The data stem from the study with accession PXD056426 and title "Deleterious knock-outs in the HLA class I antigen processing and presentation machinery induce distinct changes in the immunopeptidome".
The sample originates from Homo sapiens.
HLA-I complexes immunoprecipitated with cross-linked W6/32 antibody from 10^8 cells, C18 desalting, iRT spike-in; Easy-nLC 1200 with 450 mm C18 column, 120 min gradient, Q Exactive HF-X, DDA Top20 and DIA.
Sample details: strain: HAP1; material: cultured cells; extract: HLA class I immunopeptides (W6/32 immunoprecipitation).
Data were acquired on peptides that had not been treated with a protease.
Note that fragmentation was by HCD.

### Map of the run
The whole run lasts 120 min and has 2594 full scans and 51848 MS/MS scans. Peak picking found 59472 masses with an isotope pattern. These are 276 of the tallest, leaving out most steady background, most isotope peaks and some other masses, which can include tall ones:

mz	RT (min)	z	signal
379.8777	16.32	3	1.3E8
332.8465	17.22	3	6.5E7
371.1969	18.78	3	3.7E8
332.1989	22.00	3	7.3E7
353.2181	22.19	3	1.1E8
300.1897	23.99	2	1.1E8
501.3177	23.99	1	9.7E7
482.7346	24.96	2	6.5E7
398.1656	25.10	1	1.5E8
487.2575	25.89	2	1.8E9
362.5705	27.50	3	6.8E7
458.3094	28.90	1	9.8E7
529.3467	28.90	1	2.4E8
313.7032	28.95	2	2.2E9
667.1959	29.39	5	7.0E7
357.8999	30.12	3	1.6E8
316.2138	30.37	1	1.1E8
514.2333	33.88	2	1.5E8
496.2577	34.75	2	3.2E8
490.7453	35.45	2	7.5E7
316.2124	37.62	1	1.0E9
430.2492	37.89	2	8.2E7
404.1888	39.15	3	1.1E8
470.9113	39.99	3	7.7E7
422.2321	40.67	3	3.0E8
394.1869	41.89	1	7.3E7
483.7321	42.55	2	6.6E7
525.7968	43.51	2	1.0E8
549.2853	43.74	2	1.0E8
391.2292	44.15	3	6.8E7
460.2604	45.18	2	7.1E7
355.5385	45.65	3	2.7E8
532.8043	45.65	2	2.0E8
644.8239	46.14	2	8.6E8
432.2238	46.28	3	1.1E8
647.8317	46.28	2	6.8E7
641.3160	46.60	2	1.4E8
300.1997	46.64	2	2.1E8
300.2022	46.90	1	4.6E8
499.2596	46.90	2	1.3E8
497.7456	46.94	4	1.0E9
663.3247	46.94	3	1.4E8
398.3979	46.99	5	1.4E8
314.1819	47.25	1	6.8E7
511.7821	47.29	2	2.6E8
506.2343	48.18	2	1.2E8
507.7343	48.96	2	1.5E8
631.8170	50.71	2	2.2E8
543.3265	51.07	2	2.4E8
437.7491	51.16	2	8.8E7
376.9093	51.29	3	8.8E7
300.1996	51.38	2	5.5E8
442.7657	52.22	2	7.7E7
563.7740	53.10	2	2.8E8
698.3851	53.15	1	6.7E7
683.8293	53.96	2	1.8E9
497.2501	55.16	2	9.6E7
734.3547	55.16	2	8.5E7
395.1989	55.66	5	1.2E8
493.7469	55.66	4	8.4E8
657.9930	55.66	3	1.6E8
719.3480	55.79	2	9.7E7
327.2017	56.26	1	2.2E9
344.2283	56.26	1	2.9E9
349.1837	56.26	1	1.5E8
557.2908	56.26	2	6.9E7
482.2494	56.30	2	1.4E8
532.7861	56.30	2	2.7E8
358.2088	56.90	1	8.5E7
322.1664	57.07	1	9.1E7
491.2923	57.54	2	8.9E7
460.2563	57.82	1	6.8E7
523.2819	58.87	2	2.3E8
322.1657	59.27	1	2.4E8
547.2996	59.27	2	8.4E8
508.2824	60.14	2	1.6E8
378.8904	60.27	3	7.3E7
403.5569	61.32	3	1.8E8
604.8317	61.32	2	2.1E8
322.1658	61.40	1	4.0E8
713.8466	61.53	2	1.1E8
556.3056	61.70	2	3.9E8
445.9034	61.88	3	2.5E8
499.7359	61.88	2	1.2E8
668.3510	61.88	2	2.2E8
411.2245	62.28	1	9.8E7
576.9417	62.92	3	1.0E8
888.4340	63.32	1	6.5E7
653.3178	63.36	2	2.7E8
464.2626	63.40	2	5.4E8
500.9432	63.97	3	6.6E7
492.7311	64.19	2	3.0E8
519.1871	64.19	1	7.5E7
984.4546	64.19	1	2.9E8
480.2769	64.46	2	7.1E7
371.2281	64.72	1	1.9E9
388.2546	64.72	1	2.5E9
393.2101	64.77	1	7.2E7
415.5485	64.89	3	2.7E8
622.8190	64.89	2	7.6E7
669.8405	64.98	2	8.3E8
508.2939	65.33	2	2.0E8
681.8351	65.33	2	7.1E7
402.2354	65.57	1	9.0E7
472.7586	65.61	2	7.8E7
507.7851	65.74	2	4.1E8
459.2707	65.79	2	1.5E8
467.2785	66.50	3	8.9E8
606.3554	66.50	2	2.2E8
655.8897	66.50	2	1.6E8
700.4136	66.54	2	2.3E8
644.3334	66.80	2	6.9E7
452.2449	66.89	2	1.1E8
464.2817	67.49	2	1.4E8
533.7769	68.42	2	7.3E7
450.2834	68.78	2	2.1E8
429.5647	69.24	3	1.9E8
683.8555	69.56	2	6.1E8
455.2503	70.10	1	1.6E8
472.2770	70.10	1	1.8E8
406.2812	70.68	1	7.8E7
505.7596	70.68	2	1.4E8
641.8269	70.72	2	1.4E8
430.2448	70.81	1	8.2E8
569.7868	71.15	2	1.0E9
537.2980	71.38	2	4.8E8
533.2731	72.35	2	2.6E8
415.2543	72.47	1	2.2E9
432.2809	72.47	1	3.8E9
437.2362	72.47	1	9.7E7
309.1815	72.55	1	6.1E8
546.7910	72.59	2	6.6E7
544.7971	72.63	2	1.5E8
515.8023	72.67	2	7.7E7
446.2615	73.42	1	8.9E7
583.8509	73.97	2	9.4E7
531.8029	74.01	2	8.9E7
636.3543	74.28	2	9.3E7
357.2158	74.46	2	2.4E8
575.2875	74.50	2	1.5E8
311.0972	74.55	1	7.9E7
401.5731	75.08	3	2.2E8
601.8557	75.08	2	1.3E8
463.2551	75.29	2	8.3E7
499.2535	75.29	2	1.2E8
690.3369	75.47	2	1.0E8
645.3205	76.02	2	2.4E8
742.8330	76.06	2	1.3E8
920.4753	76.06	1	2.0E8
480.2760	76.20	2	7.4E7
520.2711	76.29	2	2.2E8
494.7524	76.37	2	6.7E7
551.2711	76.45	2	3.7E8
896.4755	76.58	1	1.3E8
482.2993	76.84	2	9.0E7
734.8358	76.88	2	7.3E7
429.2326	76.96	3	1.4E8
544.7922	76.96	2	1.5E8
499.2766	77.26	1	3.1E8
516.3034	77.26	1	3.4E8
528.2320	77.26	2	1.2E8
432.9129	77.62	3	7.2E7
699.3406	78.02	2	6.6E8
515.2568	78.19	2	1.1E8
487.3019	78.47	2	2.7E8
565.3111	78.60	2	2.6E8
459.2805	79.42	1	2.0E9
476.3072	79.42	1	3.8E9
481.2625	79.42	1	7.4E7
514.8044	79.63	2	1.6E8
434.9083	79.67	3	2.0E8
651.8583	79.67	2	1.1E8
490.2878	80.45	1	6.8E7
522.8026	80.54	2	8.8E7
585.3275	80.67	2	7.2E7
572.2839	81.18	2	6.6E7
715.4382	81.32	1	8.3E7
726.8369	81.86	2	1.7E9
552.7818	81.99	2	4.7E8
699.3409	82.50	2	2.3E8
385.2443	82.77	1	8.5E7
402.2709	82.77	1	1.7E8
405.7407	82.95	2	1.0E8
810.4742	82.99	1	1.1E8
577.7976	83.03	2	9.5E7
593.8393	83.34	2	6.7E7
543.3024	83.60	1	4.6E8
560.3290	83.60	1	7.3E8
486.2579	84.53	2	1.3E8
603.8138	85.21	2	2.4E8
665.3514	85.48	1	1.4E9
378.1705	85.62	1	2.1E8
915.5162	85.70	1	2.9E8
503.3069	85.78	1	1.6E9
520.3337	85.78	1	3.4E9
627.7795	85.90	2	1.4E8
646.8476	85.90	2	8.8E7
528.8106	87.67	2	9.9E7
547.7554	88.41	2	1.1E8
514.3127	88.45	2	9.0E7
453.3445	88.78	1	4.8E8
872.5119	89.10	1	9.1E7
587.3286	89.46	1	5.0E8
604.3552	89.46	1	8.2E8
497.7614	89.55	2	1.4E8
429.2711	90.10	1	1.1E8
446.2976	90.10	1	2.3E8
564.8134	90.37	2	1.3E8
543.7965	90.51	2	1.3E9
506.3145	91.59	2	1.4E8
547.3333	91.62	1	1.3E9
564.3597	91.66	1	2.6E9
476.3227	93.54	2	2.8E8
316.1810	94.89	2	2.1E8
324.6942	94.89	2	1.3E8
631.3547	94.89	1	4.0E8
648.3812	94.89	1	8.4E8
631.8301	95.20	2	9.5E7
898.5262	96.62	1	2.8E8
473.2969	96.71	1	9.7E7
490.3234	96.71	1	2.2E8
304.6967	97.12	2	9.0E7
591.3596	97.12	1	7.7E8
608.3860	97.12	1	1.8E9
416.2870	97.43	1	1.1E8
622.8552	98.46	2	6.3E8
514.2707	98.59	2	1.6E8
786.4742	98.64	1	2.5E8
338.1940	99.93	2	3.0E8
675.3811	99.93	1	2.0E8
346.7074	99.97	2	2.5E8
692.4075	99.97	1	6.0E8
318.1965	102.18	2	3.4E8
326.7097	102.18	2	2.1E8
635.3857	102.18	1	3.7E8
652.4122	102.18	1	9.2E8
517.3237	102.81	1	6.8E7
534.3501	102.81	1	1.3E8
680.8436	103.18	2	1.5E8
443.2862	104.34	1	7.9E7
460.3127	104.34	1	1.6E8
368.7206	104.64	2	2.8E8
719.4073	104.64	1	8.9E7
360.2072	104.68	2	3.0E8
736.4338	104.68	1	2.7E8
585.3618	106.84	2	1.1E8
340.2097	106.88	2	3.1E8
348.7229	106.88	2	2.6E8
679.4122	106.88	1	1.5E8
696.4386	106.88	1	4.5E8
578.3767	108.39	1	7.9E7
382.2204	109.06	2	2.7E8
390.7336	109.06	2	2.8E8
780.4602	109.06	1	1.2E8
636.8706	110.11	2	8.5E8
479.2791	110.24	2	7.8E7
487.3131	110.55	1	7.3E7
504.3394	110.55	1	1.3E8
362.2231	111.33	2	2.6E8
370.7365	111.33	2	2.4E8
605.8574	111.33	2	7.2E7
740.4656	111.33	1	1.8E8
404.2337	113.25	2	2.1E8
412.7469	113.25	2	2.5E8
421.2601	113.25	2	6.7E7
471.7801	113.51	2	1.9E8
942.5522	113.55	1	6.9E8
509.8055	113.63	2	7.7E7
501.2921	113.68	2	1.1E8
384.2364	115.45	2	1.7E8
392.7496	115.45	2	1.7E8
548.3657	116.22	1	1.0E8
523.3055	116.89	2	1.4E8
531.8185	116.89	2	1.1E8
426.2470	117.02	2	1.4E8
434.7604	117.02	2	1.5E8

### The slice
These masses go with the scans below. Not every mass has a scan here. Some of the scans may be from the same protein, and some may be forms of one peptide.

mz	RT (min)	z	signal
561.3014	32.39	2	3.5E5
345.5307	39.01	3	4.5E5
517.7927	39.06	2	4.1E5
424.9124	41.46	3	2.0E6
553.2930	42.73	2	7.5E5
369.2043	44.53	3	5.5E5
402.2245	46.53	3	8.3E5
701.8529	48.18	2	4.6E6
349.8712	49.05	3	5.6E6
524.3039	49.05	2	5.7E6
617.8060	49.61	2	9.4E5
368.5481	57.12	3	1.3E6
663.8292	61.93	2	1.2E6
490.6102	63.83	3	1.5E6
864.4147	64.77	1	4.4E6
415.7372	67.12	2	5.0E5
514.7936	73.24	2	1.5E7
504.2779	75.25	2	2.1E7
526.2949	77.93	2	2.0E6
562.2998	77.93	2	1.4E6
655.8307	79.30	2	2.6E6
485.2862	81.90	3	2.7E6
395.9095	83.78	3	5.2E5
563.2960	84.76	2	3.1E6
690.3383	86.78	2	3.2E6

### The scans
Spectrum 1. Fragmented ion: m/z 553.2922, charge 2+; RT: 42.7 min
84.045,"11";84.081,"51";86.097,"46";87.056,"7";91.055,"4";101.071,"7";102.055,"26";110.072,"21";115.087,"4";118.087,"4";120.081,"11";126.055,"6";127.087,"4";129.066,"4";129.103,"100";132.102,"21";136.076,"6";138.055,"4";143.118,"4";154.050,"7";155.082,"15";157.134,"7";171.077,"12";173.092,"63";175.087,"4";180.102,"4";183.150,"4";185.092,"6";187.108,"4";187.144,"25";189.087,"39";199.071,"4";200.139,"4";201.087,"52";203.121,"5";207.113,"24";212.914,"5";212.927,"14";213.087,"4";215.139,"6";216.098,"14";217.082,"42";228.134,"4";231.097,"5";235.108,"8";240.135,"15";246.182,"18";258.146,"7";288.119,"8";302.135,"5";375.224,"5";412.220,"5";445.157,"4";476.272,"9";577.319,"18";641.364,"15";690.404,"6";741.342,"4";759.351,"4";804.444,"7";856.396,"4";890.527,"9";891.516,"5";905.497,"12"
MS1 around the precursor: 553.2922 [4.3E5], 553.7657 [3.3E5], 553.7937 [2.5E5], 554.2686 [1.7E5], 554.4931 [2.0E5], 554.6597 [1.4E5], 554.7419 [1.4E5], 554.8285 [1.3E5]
Sequence: AETNITTEKV (confidence 0.99)
Peak labels: 84.045 (imm. E-H2O), 84.081 (imm. K-NH3), 86.097 (imm. L/I), 87.056 (imm. N), 102.055 (imm. E), 118.087 (y1), 173.092 (a2), 201.087 (b2), 246.182 (y2), 302.135 (b3), 375.224 (y3), 476.272 (y4), 577.319 (y5), 690.404 (y6), 804.444 (y7), 905.497 (y8)

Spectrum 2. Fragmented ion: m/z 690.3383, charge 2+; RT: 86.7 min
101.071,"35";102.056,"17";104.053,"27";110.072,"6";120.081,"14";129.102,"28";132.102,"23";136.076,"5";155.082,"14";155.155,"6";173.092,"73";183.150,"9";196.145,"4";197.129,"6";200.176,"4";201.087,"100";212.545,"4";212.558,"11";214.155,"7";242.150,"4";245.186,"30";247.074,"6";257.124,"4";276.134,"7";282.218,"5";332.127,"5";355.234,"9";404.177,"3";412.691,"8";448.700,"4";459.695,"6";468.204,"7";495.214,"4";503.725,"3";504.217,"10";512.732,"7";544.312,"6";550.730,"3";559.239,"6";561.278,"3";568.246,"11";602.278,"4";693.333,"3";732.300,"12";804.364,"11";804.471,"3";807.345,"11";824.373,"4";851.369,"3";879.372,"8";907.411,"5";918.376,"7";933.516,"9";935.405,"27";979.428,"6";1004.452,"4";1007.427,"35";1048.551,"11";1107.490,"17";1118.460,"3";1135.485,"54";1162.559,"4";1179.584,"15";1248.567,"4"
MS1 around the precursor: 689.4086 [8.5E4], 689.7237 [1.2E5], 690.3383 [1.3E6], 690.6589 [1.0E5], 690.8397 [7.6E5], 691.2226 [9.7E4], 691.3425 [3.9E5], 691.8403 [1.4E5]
Sequence: AEMDERFQQIL (confidence 0.99)
Peak labels: 101.071 (imm. Q), 102.056 (imm. E), 104.053 (imm. M), 120.081 (imm. F), 132.102 (y1), 173.092 (a2), 201.087 (b2), 214.155 (internal QI-CO), 242.150 (internal QI), 245.186 (y2), 247.074 (internal MD), 257.124 (internal QQ), 276.134 (internal FQ), 332.127 (b3), 355.234 (y3-H2O), 495.214 (b8-H2O^2+), 504.217 (b8^2+), 559.239 (b9-H2O^2+), 561.278 (internal ERFQ), 568.246 (b9^2+), 732.300 (b6), 804.471 (y6), 851.369 (a7), 879.372 (b7), 933.516 (y7), 979.428 (a8), 1007.427 (b8), 1048.551 (y8), 1107.490 (a9), 1118.460 (b9-NH3), 1135.485 (b9), 1162.559 (y9-NH3), 1179.584 (y9), 1248.567 (b10)

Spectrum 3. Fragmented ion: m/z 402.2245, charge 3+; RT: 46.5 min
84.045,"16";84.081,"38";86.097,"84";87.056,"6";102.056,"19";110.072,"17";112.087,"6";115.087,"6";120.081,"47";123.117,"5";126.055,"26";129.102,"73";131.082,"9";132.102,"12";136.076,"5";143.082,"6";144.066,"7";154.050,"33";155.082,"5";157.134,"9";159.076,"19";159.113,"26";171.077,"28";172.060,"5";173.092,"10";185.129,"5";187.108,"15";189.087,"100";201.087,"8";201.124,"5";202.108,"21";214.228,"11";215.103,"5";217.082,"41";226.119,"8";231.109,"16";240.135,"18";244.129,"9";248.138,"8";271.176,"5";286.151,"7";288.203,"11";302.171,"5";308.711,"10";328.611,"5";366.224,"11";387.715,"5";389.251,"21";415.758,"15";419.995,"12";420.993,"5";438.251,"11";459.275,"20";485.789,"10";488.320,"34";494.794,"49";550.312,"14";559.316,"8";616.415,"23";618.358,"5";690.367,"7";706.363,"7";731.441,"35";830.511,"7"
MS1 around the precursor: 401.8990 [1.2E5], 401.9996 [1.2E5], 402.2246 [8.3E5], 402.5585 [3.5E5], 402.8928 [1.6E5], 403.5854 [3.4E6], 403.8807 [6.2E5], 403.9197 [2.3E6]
Sequence: SEASVDKVTRL (confidence 0.99)
Peak labels: 84.045 (imm. E-H2O), 84.081 (imm. K-NH3), 86.097 (imm. L/I), 102.056 (imm. E), 112.087 (imm. R-NH3), 131.082 (internal AS-CO), 132.102 (y1), 159.076 (internal AS), 159.113 (internal SV-CO), 173.092 (internal EA-CO), 187.108 (internal SV), 189.087 (a2), 201.087 (internal EA), 201.124 (internal VT), 215.103 (internal VD), 217.082 (b2), 244.129 (internal DK), 271.176 (y2-NH3), 288.203 (y2), 308.711 (y5^2+), 366.224 (y6^2+), 389.251 (y3), 415.758 (y7^2+), 459.275 (y8^2+), 485.789 (y9-H2O^2+), 488.320 (y4), 494.794 (y9^2+), 550.312 (y10-H2O^2+), 559.316 (y10^2+), 616.415 (y5), 731.441 (y6), 830.511 (y7)

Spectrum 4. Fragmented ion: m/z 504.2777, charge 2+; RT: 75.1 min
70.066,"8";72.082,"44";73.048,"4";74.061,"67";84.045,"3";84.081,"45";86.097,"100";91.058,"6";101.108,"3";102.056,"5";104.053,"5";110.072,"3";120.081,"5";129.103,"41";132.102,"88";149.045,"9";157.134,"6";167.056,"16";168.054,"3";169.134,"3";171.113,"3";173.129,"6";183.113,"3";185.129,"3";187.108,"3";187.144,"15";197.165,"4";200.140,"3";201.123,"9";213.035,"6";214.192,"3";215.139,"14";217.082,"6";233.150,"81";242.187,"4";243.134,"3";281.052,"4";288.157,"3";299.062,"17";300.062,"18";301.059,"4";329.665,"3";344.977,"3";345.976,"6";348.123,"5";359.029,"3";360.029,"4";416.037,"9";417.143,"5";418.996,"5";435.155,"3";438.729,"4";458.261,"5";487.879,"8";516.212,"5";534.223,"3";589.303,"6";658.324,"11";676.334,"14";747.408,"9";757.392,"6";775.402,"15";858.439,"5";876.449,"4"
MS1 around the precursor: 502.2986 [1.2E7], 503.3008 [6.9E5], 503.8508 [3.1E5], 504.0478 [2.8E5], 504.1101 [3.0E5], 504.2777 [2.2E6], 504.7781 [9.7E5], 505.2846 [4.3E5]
Sequence: KLSEMSVTL (confidence 0.99)
Peak labels: 72.082 (imm. V), 74.061 (imm. T), 84.045 (imm. E-H2O), 84.081 (imm. K-NH3), 86.097 (imm. L/I), 101.108 (a1), 102.056 (imm. E), 104.053 (imm. M), 132.102 (y1), 173.129 (internal LS-CO), 183.113 (internal LS-H2O), 187.108 (internal SV), 201.123 (internal LS), 214.192 (a2), 215.139 (y2-H2O), 217.082 (internal SE), 233.150 (y2), 242.187 (b2), 288.157 (internal SVT), 329.665 (b6-H2O^2+), 348.123 (internal SEM), 435.155 (internal SEMS), 438.729 (b8^2+), 458.261 (b4), 589.303 (b5), 658.324 (b6-H2O), 676.334 (b6), 747.408 (a7), 757.392 (b7-H2O), 775.402 (b7), 858.439 (b8-H2O), 876.449 (b8)

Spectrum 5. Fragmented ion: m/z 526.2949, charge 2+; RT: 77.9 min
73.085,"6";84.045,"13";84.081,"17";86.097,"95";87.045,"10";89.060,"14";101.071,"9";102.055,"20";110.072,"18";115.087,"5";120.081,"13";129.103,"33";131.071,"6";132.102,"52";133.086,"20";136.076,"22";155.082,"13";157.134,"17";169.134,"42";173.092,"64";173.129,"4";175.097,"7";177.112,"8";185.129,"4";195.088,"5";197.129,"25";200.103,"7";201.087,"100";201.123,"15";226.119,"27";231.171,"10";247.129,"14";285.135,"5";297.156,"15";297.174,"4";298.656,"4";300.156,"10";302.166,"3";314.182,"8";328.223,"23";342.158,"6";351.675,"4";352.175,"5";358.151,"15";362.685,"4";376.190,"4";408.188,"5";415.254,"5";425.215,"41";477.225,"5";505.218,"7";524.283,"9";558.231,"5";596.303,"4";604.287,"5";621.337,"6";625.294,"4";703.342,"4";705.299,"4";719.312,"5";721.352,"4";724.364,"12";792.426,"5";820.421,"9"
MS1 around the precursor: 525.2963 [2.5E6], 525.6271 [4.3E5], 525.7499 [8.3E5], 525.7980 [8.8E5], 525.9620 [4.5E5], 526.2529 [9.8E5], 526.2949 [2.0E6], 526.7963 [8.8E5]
Sequence: AEVPQAQPVL (confidence 0.99)
Peak labels: 84.045 (imm. E-H2O), 86.097 (imm. L/I), 101.071 (imm. Q), 102.055 (imm. E), 132.102 (y1), 173.092 (a2), 201.087 (b2), 231.171 (y2), 297.156 (internal PQA), 300.156 (b3), 328.223 (y3), 425.215 (internal PQAQ), 596.303 (b6), 621.337 (internal PQAQPV), 724.364 (b7)

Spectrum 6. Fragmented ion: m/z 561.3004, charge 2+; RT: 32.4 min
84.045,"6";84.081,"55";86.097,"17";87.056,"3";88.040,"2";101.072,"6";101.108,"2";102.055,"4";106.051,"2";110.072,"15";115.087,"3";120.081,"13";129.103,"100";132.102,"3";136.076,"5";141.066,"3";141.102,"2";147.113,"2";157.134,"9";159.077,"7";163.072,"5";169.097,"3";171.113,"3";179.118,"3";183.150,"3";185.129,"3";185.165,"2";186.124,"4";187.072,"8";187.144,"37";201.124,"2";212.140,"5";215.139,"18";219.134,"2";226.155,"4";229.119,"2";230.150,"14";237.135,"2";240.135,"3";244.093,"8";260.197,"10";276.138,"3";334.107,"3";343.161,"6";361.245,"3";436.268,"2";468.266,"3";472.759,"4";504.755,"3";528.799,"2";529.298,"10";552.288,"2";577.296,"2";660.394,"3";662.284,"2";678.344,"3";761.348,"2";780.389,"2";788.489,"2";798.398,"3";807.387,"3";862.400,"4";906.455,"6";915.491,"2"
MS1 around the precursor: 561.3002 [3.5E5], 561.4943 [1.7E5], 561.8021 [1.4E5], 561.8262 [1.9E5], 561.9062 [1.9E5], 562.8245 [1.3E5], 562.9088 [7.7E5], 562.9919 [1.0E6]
Sequence: GEM[Oxidation]KAEVTKL (confidence 0.90)
Peak labels: 84.045 (imm. E-H2O), 84.081 (imm. K-NH3), 86.097 (imm. L/I), 101.108 (imm. K), 102.055 (imm. E), 132.102 (y1), 159.077 (a2), 187.072 (b2), 260.197 (y2), 334.107 (b3), 361.245 (y3), 436.268 (y8-CH4SO^2+), 468.266 (y8^2+), 529.298 (precursor-CH4SO^2+), 552.288 (precursor-H2O^2+), 660.394 (y6), 662.284 (b6), 761.348 (b7), 788.489 (y7), 798.398 (b8-CH4SO), 862.400 (b8)

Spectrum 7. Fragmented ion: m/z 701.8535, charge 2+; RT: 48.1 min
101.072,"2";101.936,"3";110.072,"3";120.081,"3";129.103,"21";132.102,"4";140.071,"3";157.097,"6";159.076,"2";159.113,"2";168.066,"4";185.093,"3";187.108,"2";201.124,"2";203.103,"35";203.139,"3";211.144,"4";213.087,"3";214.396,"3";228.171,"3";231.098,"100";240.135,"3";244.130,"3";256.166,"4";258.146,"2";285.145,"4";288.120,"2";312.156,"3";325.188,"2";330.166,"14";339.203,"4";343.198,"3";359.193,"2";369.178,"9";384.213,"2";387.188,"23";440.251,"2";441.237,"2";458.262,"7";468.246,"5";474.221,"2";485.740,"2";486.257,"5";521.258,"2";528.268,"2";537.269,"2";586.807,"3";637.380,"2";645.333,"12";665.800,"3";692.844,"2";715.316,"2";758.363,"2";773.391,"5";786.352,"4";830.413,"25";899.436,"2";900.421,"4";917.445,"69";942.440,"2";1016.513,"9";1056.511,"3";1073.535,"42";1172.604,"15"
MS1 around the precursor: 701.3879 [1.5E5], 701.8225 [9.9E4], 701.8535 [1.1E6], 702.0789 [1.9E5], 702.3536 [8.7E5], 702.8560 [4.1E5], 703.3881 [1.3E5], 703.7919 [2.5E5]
Sequence: TEVGVSGQGRDNAL (confidence 0.99)
Peak labels: 101.072 (imm. Q), 129.103 (internal VG-CO), 132.102 (y1), 157.097 (internal VG), 159.113 (internal VS-CO), 187.108 (internal VS), 203.103 (a2), 203.139 (y2), 213.087 (b2-H2O), 231.098 (b2), 244.130 (internal GVS), 256.166 (internal VGV), 312.156 (b3-H2O), 330.166 (b3), 343.198 (internal VGVS), 359.193 (a4), 369.178 (b4-H2O), 387.188 (b4), 458.262 (a5), 468.246 (b5-H2O), 486.257 (b5), 528.268 (y11-H2O^2+), 537.269 (y11^2+), 586.807 (y12^2+), 645.333 (y6), 692.844 (precursor-H2O^2+), 758.363 (b8), 773.391 (y7), 830.413 (y8), 899.436 (y9-H2O), 900.421 (y9-NH3), 917.445 (y9), 1016.513 (y10), 1056.511 (y11-NH3), 1073.535 (y11), 1172.604 (y12)

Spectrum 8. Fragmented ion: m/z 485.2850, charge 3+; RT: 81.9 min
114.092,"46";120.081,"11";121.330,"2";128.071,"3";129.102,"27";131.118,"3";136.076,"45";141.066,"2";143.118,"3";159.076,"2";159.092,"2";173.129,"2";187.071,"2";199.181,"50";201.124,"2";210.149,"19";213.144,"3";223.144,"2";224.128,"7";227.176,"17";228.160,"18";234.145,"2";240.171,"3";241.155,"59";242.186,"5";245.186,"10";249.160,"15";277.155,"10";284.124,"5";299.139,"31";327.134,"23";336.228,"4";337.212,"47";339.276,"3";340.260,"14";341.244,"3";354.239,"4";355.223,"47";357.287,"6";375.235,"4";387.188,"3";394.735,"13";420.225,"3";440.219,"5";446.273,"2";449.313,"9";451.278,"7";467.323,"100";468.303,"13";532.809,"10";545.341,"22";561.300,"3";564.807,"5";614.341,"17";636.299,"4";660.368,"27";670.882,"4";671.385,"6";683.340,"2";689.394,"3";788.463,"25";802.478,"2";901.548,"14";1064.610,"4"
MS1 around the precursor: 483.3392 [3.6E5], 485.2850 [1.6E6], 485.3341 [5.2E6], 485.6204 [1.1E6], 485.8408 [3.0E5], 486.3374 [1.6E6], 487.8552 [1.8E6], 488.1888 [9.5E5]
Sequence: LLYYIKDGITRV (confidence 0.90)
Peak labels: 136.076 (imm. Y), 199.181 (a2), 227.176 (b2), 375.235 (y3), 387.188 (internal DGIT), 394.735 (y7^2+), 440.219 (internal LYY), 451.278 (y8^2+), 532.809 (y9^2+), 545.341 (y5), 614.341 (y10^2+), 660.368 (y6), 670.882 (y11^2+), 671.385 (y11^2+ isotope), 788.463 (y7), 901.548 (y8), 1064.610 (y9)

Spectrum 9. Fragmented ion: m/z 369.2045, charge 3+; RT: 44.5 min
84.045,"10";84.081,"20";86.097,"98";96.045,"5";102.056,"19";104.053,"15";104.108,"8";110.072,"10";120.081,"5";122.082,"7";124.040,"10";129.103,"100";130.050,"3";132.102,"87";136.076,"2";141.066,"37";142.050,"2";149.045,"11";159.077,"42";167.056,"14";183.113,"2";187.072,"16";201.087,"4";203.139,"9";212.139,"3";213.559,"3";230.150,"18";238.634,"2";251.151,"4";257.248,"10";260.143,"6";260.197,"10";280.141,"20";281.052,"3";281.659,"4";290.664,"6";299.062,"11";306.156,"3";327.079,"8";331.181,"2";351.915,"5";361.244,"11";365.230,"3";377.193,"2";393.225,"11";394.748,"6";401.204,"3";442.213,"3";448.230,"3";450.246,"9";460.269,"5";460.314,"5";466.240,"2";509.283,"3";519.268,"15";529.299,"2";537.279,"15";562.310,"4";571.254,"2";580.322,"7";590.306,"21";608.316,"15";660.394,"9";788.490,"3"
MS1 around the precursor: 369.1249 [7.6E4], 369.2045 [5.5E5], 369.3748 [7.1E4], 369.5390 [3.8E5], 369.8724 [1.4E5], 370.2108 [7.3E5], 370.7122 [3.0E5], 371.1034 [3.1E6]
Compared with scan 6, this peptide measures about 15.99 Da lighter. The peaks in common include that scan's b2, y1, y2, y3, y6 and y7. Shifted by that mass, divided by the ion's charge: scan 6's y8^2+ to 460.269.
Sequence: GEMKAEVTKL (confidence 0.99)
Peak labels: 84.045 (imm. E-H2O), 84.081 (imm. K-NH3), 86.097 (imm. L/I), 102.056 (imm. E), 104.053 (imm. M), 132.102 (y1), 159.077 (a2), 187.072 (b2), 260.197 (y2), 331.181 (internal MKA), 361.244 (y3), 394.748 (y7^2+), 401.204 (internal AEVT), 460.269 (y8^2+), 460.314 (y4), 660.394 (y6), 788.490 (y7)

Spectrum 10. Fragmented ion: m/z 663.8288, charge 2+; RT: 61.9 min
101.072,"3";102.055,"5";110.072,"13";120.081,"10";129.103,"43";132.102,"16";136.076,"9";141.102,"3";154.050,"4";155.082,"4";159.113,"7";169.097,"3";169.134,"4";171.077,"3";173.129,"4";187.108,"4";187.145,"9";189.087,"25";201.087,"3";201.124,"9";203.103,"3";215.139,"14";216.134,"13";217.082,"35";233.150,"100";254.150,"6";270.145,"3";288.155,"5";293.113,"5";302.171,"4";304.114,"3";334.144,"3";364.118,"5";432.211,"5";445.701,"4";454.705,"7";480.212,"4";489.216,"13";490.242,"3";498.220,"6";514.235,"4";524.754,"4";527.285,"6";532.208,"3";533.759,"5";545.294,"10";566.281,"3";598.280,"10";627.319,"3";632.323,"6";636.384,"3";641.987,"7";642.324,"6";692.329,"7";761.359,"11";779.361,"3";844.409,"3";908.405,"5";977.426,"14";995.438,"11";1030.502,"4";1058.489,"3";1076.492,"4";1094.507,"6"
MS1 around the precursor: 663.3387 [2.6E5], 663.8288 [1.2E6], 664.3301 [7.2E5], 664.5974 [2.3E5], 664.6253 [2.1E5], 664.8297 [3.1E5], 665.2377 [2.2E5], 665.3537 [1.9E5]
Relative to scan 4, this peptide measures about 319.10 Da heavier. Shared peaks include scan 4's y1 and y2. Shifted by that mass, divided by the ion's charge: that scan's b5 to 908.405 (b8 here), b6 to 995.438 (b9 here), b7 to 1094.507 (b10 here), b8^2+ to 598.280 (b11^2+ here).
Sequence: SESKLSEM[Oxidation]SVTL (confidence 0.99)
Peak labels: 102.055 (imm. E), 132.102 (y1), 159.113 (internal SV-CO), 169.097 (internal SV-H2O), 173.129 (internal LS-CO), 187.108 (internal SV), 189.087 (a2), 201.124 (internal LS), 215.139 (y2-H2O), 216.134 (internal SK), 217.082 (b2), 233.150 (y2), 270.145 (internal SVT-H2O), 288.155 (internal SVT), 304.114 (b3), 334.144 (internal M[Oxidation]SV), 364.118 (internal SEM[Oxidation]), 432.211 (b4), 445.701 (b8-H2O^2+), 454.705 (b8^2+), 489.216 (b9-H2O^2+), 498.220 (b9^2+), 527.285 (b5-H2O), 545.294 (b5), 566.281 (y5), 598.280 (b11^2+), 632.323 (b6), 844.409 (b8-CH4SO), 908.405 (b8), 977.426 (b9-H2O), 995.438 (b9), 1030.502 (b10-CH4SO), 1076.492 (b10-H2O), 1094.507 (b10)

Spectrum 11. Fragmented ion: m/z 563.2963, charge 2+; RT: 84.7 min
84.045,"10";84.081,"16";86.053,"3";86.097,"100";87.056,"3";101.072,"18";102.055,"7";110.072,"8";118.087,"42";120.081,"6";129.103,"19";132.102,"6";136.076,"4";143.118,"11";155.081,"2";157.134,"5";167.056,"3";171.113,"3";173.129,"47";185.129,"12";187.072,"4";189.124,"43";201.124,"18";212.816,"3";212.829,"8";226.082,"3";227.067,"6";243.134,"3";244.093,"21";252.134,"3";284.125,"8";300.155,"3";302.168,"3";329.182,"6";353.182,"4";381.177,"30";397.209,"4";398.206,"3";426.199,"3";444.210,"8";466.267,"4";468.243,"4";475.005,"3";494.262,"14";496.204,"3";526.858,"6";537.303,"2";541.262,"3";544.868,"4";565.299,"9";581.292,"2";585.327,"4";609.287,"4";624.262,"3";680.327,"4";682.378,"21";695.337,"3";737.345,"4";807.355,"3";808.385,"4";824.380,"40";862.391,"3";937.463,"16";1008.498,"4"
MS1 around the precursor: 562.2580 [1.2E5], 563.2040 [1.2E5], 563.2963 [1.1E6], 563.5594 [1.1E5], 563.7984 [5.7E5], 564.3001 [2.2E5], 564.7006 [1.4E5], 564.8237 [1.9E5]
Sequence: SLQDPPGELAV (confidence 0.99)
Peak labels: 84.045 (imm. E-H2O), 86.097 (imm. L/I), 101.072 (imm. Q), 102.055 (imm. E), 118.087 (y1), 155.081 (internal PG), 157.134 (internal LA-CO), 171.113 (y2-H2O), 173.129 (a2), 185.129 (internal LA), 187.072 (internal GE), 189.124 (y2), 201.124 (b2), 243.134 (internal EL), 244.093 (internal QD), 252.134 (internal PPG), 284.125 (internal PGE), 300.155 (internal GEL), 329.182 (b3), 381.177 (internal PPGE), 397.209 (internal PGEL), 426.199 (b4-H2O), 444.210 (b4), 468.243 (internal PGELA), 494.262 (internal PPGEL), 541.262 (b5), 565.299 (internal PPGELA), 585.327 (y6), 682.378 (y7), 695.337 (b7), 807.355 (b8-NH3), 824.380 (b8), 937.463 (b9), 1008.498 (b10)

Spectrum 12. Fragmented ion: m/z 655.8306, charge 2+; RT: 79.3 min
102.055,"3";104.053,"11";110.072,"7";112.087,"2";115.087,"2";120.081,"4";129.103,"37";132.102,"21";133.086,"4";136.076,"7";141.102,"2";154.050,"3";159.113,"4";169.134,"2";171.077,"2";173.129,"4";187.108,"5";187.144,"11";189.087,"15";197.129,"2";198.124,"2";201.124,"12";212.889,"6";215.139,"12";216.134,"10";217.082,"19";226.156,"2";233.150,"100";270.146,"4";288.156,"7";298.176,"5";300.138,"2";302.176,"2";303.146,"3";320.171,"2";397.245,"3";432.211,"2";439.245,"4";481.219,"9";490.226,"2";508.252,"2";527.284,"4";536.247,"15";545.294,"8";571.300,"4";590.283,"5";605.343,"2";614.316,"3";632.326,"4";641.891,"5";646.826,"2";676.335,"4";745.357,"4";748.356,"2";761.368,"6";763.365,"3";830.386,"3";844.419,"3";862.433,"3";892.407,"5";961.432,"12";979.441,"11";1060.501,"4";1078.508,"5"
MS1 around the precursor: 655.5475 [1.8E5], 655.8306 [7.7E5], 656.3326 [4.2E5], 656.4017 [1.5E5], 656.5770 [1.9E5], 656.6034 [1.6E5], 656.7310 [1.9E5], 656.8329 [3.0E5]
Compared with scan 10, the neutral mass is about 16.00 Da lighter. The peaks in common include scan 10's b2, b4, b5, b6, y1 and y2. Moved by the same mass, divided by the ion's charge: that scan's b8 to 892.407, b9 to 979.441, b9^2+ to 490.226, b10 to 1078.508, b11^2+ to 590.283.
Sequence: SESKLSEMSVTL (confidence 0.99)
Peak labels: 102.055 (imm. E), 104.053 (imm. M), 132.102 (y1), 159.113 (internal SV-CO), 173.129 (internal LS-CO), 187.108 (internal SV), 189.087 (a2), 198.124 (internal SK-H2O), 201.124 (internal LS), 215.139 (y2-H2O), 216.134 (internal SK), 217.082 (b2), 233.150 (y2), 270.146 (internal SVT-H2O), 288.156 (internal SVT), 432.211 (b4), 481.219 (b9-H2O^2+), 490.226 (b9^2+), 527.284 (b5-H2O), 545.294 (b5), 590.283 (b11^2+), 614.316 (b6-H2O), 632.326 (b6), 646.826 (precursor-H2O^2+), 748.356 (y7-H2O), 761.368 (b7), 892.407 (b8), 961.432 (b9-H2O), 979.441 (b9), 1060.501 (b10-H2O), 1078.508 (b10)

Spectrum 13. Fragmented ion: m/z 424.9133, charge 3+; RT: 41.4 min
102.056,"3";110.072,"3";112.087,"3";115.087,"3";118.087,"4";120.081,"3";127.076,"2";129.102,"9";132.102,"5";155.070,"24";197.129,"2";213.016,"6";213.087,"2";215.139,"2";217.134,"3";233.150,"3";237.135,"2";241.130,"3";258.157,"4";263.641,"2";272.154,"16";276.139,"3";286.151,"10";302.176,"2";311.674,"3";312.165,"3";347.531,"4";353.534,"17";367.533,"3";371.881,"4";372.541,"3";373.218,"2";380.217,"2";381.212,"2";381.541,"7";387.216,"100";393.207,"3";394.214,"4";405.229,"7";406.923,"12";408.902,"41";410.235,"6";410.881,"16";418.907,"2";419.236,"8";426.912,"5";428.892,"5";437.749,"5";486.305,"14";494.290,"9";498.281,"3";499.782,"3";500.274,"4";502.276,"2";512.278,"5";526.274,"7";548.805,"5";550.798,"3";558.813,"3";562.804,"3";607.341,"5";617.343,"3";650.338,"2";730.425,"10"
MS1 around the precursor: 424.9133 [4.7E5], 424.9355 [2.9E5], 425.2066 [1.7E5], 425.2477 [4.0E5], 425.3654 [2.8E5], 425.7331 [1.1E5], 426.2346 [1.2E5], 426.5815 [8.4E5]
Sequence: RETRPFPRTI (confidence 0.99)
Peak labels: 102.056 (imm. E), 112.087 (imm. R-NH3), 120.081 (imm. F), 132.102 (y1), 215.139 (y2-H2O), 233.150 (y2), 258.157 (a2), 263.641 (b4-NH3^2+), 272.154 (b4^2+), 286.151 (b2), 311.674 (b5-H2O^2+), 312.165 (b5-NH3^2+), 394.214 (b6^2+), 418.907 (precursor-H2O^3+), 419.236 (precursor-NH3^3+), 486.305 (y4), 494.290 (y8^2+), 498.281 (internal RPFP), 502.276 (internal TRPF), 512.278 (b8-NH3^2+), 526.274 (b4-NH3), 558.813 (y9^2+), 562.804 (b9-NH3^2+), 730.425 (y6)

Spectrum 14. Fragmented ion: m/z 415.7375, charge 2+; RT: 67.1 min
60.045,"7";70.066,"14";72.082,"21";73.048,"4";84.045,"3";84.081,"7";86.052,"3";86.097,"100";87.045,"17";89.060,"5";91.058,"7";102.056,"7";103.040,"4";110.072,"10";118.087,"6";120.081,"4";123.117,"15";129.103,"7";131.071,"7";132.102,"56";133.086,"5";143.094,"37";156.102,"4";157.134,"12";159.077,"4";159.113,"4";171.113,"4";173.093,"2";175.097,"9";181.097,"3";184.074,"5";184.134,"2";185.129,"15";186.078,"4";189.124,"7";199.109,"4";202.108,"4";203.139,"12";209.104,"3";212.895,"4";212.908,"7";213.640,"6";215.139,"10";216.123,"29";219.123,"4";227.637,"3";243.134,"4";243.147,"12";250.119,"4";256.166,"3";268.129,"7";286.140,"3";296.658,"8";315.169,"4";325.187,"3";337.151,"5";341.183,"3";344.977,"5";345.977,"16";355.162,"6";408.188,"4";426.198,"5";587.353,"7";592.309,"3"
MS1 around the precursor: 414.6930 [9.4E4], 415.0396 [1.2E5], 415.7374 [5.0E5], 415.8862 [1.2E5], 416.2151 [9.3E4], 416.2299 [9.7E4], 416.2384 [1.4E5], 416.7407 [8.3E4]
Sequence: unassigned

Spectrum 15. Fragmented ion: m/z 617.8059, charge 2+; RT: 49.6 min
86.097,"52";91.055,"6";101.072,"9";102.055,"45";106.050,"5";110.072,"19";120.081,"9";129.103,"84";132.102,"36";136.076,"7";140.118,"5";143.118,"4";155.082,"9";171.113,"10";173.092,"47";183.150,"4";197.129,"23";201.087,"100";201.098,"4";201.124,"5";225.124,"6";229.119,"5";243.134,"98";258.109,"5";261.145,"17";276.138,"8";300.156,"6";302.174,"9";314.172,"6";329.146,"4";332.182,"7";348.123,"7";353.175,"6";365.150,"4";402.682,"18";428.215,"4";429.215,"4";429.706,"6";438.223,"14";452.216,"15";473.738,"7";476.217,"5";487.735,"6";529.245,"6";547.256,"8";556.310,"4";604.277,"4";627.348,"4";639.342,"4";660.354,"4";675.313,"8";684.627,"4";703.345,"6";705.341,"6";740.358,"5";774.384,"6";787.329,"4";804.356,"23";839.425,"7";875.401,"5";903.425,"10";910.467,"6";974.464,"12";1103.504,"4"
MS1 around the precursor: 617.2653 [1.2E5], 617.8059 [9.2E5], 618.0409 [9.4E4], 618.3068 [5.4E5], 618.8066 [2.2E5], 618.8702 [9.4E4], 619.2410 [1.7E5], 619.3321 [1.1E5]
Sequence: AEM[Oxidation]KAQEVAEL (confidence 0.99)
Peak labels: 86.097 (imm. L/I), 101.072 (imm. Q), 102.055 (imm. E), 132.102 (y1), 143.118 (internal VA-CO), 171.113 (internal VA), 173.092 (a2), 201.087 (b2), 201.124 (internal EV-CO), 229.119 (internal EV), 243.134 (y2-H2O), 258.109 (internal QE), 261.145 (y2), 276.138 (internal M[Oxidation]K), 300.156 (internal EVA), 314.172 (y3-H2O), 329.146 (internal AQE), 332.182 (y3), 348.123 (b3), 402.682 (b7^2+), 428.215 (internal AQEV), 452.216 (b8^2+), 476.217 (b4), 487.735 (b9^2+), 529.245 (b5-H2O), 547.256 (b5), 675.313 (b6), 740.358 (b7-CH4SO), 787.329 (b7-NH3), 804.356 (b7), 839.425 (b8-CH4SO), 903.425 (b8), 910.467 (b9-CH4SO), 974.464 (b9), 1103.504 (b10)

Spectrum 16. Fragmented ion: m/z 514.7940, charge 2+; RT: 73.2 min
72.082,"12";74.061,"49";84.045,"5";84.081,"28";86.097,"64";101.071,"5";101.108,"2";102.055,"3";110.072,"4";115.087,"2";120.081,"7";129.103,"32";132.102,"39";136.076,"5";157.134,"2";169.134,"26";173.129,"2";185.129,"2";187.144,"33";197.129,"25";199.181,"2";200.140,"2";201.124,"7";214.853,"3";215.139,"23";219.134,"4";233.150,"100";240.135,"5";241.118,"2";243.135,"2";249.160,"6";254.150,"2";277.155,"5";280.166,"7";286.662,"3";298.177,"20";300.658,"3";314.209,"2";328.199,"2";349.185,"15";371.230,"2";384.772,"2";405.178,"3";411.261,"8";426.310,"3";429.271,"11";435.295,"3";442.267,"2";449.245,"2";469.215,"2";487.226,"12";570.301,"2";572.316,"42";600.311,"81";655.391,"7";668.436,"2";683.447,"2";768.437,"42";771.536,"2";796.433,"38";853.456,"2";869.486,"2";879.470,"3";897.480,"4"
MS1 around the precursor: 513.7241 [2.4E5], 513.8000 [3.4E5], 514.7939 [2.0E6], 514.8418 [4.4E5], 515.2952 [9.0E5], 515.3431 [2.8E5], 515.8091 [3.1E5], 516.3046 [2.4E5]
Sequence: REGGSIPVTL (confidence 0.98)
Peak labels: 72.082 (imm. V), 74.061 (imm. T), 84.045 (imm. E-H2O), 86.097 (imm. L/I), 102.055 (imm. E), 132.102 (y1), 169.134 (internal PV-CO), 173.129 (internal SI-CO), 197.129 (internal PV), 201.124 (internal SI), 215.139 (y2-H2O), 233.150 (y2), 280.166 (internal SIP-H2O), 298.177 (internal SIP), 300.658 (b6^2+), 314.209 (y3-H2O), 349.185 (b7^2+), 411.261 (y4-H2O), 429.271 (y4), 449.245 (b9^2+), 469.215 (b5-H2O), 487.226 (b5), 572.316 (a6), 600.311 (b6), 768.437 (a8), 796.433 (b8), 869.486 (a9), 879.470 (b9-H2O), 897.480 (b9)

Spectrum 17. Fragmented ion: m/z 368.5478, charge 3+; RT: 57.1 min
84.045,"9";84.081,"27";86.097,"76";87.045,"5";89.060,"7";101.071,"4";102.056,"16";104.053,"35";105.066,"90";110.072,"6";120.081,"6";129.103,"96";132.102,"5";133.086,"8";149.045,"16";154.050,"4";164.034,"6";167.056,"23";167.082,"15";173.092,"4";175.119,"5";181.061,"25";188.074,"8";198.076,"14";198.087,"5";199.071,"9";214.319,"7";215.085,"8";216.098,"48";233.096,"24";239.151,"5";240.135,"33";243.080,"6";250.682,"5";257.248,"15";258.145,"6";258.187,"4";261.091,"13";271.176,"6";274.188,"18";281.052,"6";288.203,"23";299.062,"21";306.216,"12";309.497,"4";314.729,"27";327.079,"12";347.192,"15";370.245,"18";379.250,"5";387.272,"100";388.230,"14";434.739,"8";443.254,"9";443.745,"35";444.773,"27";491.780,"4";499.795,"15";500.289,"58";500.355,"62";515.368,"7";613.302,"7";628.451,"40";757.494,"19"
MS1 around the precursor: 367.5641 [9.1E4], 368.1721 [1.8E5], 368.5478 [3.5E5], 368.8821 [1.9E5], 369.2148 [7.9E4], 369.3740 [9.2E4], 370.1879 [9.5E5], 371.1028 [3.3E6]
Sequence: SQMEKIVRI (confidence 0.99)
Peak labels: 84.045 (imm. E-H2O), 84.081 (imm. K-NH3), 86.097 (imm. L/I), 101.071 (imm. Q), 102.056 (imm. E), 104.053 (imm. M), 132.102 (y1), 198.087 (b2-H2O), 199.071 (b2-NH3), 216.098 (b2), 233.096 (internal ME-CO), 240.135 (internal EK-H2O), 243.080 (internal ME-H2O), 250.682 (y4^2+), 258.145 (internal EK), 261.091 (internal ME), 271.176 (y2-NH3), 288.203 (y2), 306.216 (y5-NH3^2+), 314.729 (y5^2+), 370.245 (y3-NH3), 379.250 (y6^2+), 387.272 (y3), 444.773 (y7^2+), 499.795 (y8-H2O^2+), 500.289 (y8-NH3^2+), 500.355 (y4), 628.451 (y5), 757.494 (y6)

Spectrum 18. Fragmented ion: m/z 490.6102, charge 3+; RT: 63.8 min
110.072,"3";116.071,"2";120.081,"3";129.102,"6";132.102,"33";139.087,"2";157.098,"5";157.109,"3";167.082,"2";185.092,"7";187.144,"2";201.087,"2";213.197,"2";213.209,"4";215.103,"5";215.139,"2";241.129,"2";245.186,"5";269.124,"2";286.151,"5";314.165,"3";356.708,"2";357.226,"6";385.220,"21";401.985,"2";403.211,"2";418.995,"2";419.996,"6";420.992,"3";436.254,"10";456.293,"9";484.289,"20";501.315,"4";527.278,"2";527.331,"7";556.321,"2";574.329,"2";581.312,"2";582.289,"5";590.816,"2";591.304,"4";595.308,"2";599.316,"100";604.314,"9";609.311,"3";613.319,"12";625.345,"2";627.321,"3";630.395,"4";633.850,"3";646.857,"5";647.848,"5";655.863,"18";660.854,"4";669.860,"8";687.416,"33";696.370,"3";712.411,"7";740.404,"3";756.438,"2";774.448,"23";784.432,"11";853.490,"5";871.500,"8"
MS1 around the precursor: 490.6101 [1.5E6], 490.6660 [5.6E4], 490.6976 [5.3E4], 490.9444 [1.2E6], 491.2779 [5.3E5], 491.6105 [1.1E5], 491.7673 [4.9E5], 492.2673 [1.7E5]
Sequence: VERAQRLDQELL (confidence 0.90)
Peak labels: 132.102 (y1), 245.186 (y2), 357.226 (a3), 385.220 (b3), 604.314 (b10-H2O^2+), 613.319 (b10^2+), 660.854 (b11-H2O^2+), 669.860 (b11^2+)
Further peaks fit a co-eluting peptide: REVVDPSGGRATLL (3+, m/z 490.61): 286.151 (b2), 484.289 (b4), 599.316 (b5), 630.395 (y6), 687.416 (y7), 696.370 (b6), 774.448 (y8), 871.500 (y9)

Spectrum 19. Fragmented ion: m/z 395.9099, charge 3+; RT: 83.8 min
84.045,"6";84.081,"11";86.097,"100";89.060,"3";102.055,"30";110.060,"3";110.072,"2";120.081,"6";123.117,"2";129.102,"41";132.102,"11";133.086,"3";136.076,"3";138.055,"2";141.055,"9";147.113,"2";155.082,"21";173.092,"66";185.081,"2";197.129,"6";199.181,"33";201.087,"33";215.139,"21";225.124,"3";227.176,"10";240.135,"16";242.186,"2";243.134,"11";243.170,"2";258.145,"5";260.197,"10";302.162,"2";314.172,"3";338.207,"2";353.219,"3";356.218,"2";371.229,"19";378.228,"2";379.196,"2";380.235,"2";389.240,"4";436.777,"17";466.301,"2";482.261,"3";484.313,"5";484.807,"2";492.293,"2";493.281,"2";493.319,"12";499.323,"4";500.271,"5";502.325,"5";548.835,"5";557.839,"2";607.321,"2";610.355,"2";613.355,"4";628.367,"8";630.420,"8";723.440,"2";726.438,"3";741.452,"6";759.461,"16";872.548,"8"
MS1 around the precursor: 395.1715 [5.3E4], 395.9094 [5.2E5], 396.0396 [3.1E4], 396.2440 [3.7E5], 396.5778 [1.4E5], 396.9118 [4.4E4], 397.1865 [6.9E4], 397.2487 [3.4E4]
Sequence: AELLEKLEKL (confidence 0.99)
Peak labels: 84.045 (imm. E-H2O), 84.081 (imm. K-NH3), 86.097 (imm. L/I), 102.055 (imm. E), 132.102 (y1), 173.092 (a2), 199.181 (internal LL-CO), 201.087 (b2), 215.139 (internal EL-CO), 225.124 (internal EL-H2O), 227.176 (internal LL), 240.135 (internal EK-H2O), 242.186 (y2-H2O), 243.134 (internal EL), 243.170 (y2-NH3), 258.145 (internal EK), 260.197 (y2), 314.172 (b3), 338.207 (internal ELL-H2O), 356.218 (internal ELL), 371.229 (y3-H2O), 380.235 (y6^2+), 389.240 (y3), 436.777 (y7^2+), 484.313 (y4-H2O), 484.807 (y8-NH3^2+), 493.319 (y8^2+), 499.323 (internal KLEK), 500.271 (internal EKLE), 502.325 (y4), 548.835 (y9-H2O^2+), 557.839 (y9^2+), 630.420 (y5), 741.452 (y6-H2O), 759.461 (y6), 872.548 (y7)

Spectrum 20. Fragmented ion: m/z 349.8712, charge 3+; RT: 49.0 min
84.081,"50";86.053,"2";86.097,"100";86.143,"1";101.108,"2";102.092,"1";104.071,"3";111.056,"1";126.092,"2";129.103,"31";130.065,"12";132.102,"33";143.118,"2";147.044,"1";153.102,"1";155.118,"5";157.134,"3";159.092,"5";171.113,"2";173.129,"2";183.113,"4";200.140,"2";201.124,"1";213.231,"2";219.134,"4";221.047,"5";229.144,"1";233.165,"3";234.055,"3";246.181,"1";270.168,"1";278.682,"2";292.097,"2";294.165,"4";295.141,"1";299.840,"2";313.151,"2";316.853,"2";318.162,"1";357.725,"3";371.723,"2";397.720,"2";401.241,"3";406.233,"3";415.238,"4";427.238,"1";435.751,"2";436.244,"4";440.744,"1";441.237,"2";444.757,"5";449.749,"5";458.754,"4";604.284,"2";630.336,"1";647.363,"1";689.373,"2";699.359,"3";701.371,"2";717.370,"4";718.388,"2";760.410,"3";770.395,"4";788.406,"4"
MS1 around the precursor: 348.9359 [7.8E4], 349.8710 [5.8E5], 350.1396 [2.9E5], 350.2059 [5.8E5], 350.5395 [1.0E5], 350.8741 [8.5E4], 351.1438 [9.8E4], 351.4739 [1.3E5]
Sequence: KAISRWSSL (confidence 0.99)
Peak labels: 84.081 (imm. K-NH3), 86.097 (imm. L/I), 101.108 (a1), 132.102 (y1), 159.092 (imm. W), 183.113 (b2-NH3), 200.140 (b2), 201.124 (y2-H2O), 219.134 (y2), 270.168 (b5-NH3^2+), 278.682 (b5^2+), 371.723 (b6^2+), 406.233 (b7-H2O^2+), 415.238 (b7^2+), 449.749 (b8-H2O^2+), 458.754 (b8^2+), 630.336 (y5-H2O), 717.370 (y6-H2O)

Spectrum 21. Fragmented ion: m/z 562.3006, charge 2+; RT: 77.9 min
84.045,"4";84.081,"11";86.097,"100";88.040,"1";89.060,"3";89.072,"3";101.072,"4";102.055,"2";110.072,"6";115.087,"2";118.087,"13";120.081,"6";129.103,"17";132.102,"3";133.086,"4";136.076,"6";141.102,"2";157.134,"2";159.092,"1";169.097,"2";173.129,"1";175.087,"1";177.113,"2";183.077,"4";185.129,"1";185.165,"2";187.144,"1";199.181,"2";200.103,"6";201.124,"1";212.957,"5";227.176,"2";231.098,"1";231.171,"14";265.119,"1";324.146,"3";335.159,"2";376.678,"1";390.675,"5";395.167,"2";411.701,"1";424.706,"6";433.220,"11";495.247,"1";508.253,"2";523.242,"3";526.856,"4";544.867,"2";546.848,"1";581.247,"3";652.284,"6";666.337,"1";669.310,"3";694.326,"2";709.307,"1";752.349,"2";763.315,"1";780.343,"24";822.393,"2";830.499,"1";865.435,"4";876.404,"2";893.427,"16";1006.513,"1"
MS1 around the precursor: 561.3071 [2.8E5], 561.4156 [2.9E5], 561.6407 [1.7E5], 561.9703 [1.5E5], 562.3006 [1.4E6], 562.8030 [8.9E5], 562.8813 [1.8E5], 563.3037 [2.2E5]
Sequence: AQWHEQILV (confidence 0.95)
Peak labels: 84.045 (imm. E-H2O), 86.097 (imm. L/I), 101.072 (imm. Q), 102.055 (imm. E), 110.072 (imm. H), 118.087 (y1), 159.092 (imm. W), 183.077 (b2-NH3), 199.181 (internal IL-CO), 200.103 (b2), 227.176 (internal IL), 231.171 (y2), 324.146 (internal WH), 390.675 (b6^2+), 395.167 (internal HEQ), 495.247 (b8-NH3^2+), 508.253 (internal HEQI), 523.242 (b4), 581.247 (internal QWHE), 652.284 (b5), 752.349 (a6), 763.315 (b6-NH3), 780.343 (b6), 865.435 (a7), 876.404 (b7-NH3), 893.427 (b7), 1006.513 (b8)

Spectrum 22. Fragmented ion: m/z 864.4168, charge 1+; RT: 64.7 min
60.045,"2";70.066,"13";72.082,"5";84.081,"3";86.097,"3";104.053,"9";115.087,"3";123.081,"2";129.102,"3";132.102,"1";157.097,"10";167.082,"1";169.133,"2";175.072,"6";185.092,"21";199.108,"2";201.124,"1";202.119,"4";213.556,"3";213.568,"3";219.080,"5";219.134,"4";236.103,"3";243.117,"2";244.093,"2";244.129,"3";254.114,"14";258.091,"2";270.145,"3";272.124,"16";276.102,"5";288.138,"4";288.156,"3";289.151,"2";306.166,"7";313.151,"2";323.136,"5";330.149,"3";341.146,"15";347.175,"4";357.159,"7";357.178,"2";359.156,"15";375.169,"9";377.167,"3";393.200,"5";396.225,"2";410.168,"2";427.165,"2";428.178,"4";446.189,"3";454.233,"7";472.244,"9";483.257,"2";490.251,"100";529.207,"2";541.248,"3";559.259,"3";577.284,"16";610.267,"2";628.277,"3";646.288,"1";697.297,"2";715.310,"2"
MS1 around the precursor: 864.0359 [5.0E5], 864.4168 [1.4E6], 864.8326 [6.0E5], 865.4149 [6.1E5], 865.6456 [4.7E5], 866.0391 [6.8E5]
Sequence: VGMSPSSSL (confidence 0.99)
Peak labels: 60.045 (imm. S), 70.066 (imm. P), 72.082 (imm. V), 86.097 (imm. L/I), 104.053 (imm. M), 129.102 (a2), 132.102 (y1), 157.097 (b2), 167.082 (internal SP-H2O), 175.072 (internal SS), 185.092 (internal SP), 201.124 (y2-H2O), 219.080 (internal MS), 219.134 (y2), 254.114 (internal SPS-H2O), 258.091 (internal GMS-H2O), 272.124 (internal SPS), 276.102 (internal GMS), 288.138 (b3), 288.156 (y3-H2O), 306.166 (y3), 347.175 (a4), 357.159 (b4-H2O), 359.156 (internal SPSS), 375.169 (b4), 393.200 (y4), 472.244 (y5-H2O), 490.251 (y5), 541.248 (b6-H2O), 559.259 (b6), 577.284 (y6), 628.277 (b7-H2O), 646.288 (b7), 715.310 (b8-H2O)

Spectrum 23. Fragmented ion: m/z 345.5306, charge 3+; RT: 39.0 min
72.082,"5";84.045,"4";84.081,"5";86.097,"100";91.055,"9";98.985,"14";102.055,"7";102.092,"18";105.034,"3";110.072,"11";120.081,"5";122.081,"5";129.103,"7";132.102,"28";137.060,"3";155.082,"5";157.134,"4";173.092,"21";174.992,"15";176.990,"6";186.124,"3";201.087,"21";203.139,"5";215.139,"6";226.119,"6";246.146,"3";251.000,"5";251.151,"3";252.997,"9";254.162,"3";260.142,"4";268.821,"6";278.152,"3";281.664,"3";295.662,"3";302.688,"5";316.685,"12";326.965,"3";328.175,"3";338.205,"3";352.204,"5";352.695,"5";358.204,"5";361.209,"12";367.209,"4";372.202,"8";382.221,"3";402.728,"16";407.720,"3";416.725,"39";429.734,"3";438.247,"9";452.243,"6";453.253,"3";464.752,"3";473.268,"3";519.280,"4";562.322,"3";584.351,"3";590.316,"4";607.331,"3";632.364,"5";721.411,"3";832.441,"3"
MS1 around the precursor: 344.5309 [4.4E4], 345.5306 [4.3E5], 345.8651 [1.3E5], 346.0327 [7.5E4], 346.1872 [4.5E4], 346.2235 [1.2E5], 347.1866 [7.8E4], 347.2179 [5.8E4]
Sequence: AELHRPQAL (confidence 0.99)
Peak labels: 84.045 (imm. E-H2O), 86.097 (imm. L/I), 102.055 (imm. E), 110.072 (imm. H), 132.102 (y1), 173.092 (a2), 201.087 (b2), 203.139 (y2), 226.119 (b4^2+), 251.151 (internal LH), 254.162 (internal RP), 352.695 (b6^2+), 361.209 (y6^2+), 382.221 (internal RPQ), 407.720 (b7-H2O^2+), 416.725 (b7^2+), 452.243 (b8^2+), 473.268 (y8-H2O^2+), 519.280 (internal HRPQ), 584.351 (y5), 607.331 (b5), 721.411 (y6), 832.441 (b7)

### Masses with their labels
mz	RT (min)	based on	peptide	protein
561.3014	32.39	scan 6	GEM[Oxidation]KAEVTKL	CDK5RAP2
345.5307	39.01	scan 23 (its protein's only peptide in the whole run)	AELHRPQAL	BLTP3A (rests on one peptide)
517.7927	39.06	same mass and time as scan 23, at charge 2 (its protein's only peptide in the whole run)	AELHRPQAL	BLTP3A (rests on one peptide)
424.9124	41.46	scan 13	RETRPFPRTI	KIF1A
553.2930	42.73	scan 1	AETNITTEKV	KIF1A
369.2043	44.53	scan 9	GEMKAEVTKL	CDK5RAP2
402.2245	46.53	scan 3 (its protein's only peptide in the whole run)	SEASVDKVTRL	ALDH18A1 (rests on one peptide)
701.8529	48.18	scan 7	TEVGVSGQGRDNAL	UNC45A
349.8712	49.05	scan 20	KAISRWSSL	CCT3
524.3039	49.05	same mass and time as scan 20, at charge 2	KAISRWSSL	CCT3
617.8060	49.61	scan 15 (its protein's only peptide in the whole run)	AEM[Oxidation]KAQEVAEL	FTSJ3 (rests on one peptide)
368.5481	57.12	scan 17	SQMEKIVRI	GOT1
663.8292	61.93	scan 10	SESKLSEM[Oxidation]SVTL	KIF1A
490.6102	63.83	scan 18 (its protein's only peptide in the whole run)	VERAQRLDQELL	METTL25B (rests on one peptide)
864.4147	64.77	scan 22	VGMSPSSSL	KIF1A
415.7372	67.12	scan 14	not assigned	-
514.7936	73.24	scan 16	REGGSIPVTL	CNDP2
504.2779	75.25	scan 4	KLSEMSVTL	KIF1A
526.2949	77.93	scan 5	AEVPQAQPVL	GOT1
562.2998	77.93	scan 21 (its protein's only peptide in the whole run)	AQWHEQILV	ARRDC1 (rests on one peptide)
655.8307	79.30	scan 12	SESKLSEMSVTL	KIF1A
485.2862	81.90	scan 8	LLYYIKDGITRV	KIF1A (or a close relative)
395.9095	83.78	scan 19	AELLEKLEKL	CDK5RAP2
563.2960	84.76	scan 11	SLQDPPGELAV	UNC45A
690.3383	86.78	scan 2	AEMDERFQQIL	LRSAM1

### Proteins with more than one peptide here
- Scans 1, 4, 8, 10, 12, 13 and 22: 6 peptides of Kinesin-like protein KIF1A (KIF1A, Q12756). These scans cover residues 232-241, 399-407, 507-518, 775-784 and 1477-1488 of its 1690 residues. 1 of the peptides could also come from a close relative.
- Scans 5 and 17: 2 peptides of Aspartate aminotransferase, cytoplasmic (GOT1, P17174). These scans cover residues 8-17 and 286-294 of its 413 residues.
- Scans 6, 9 and 19: 2 peptides of CDK5 regulatory subunit-associated protein 2 (CDK5RAP2, Q96SN8). These scans cover residues 1306-1315 and 1819-1828 of its 1893 residues.
- Scans 7 and 11: 2 peptides of Protein unc-45 homolog A (UNC45A, Q9H3U1). These scans cover residues 303-316 and 353-363 of its 944 residues.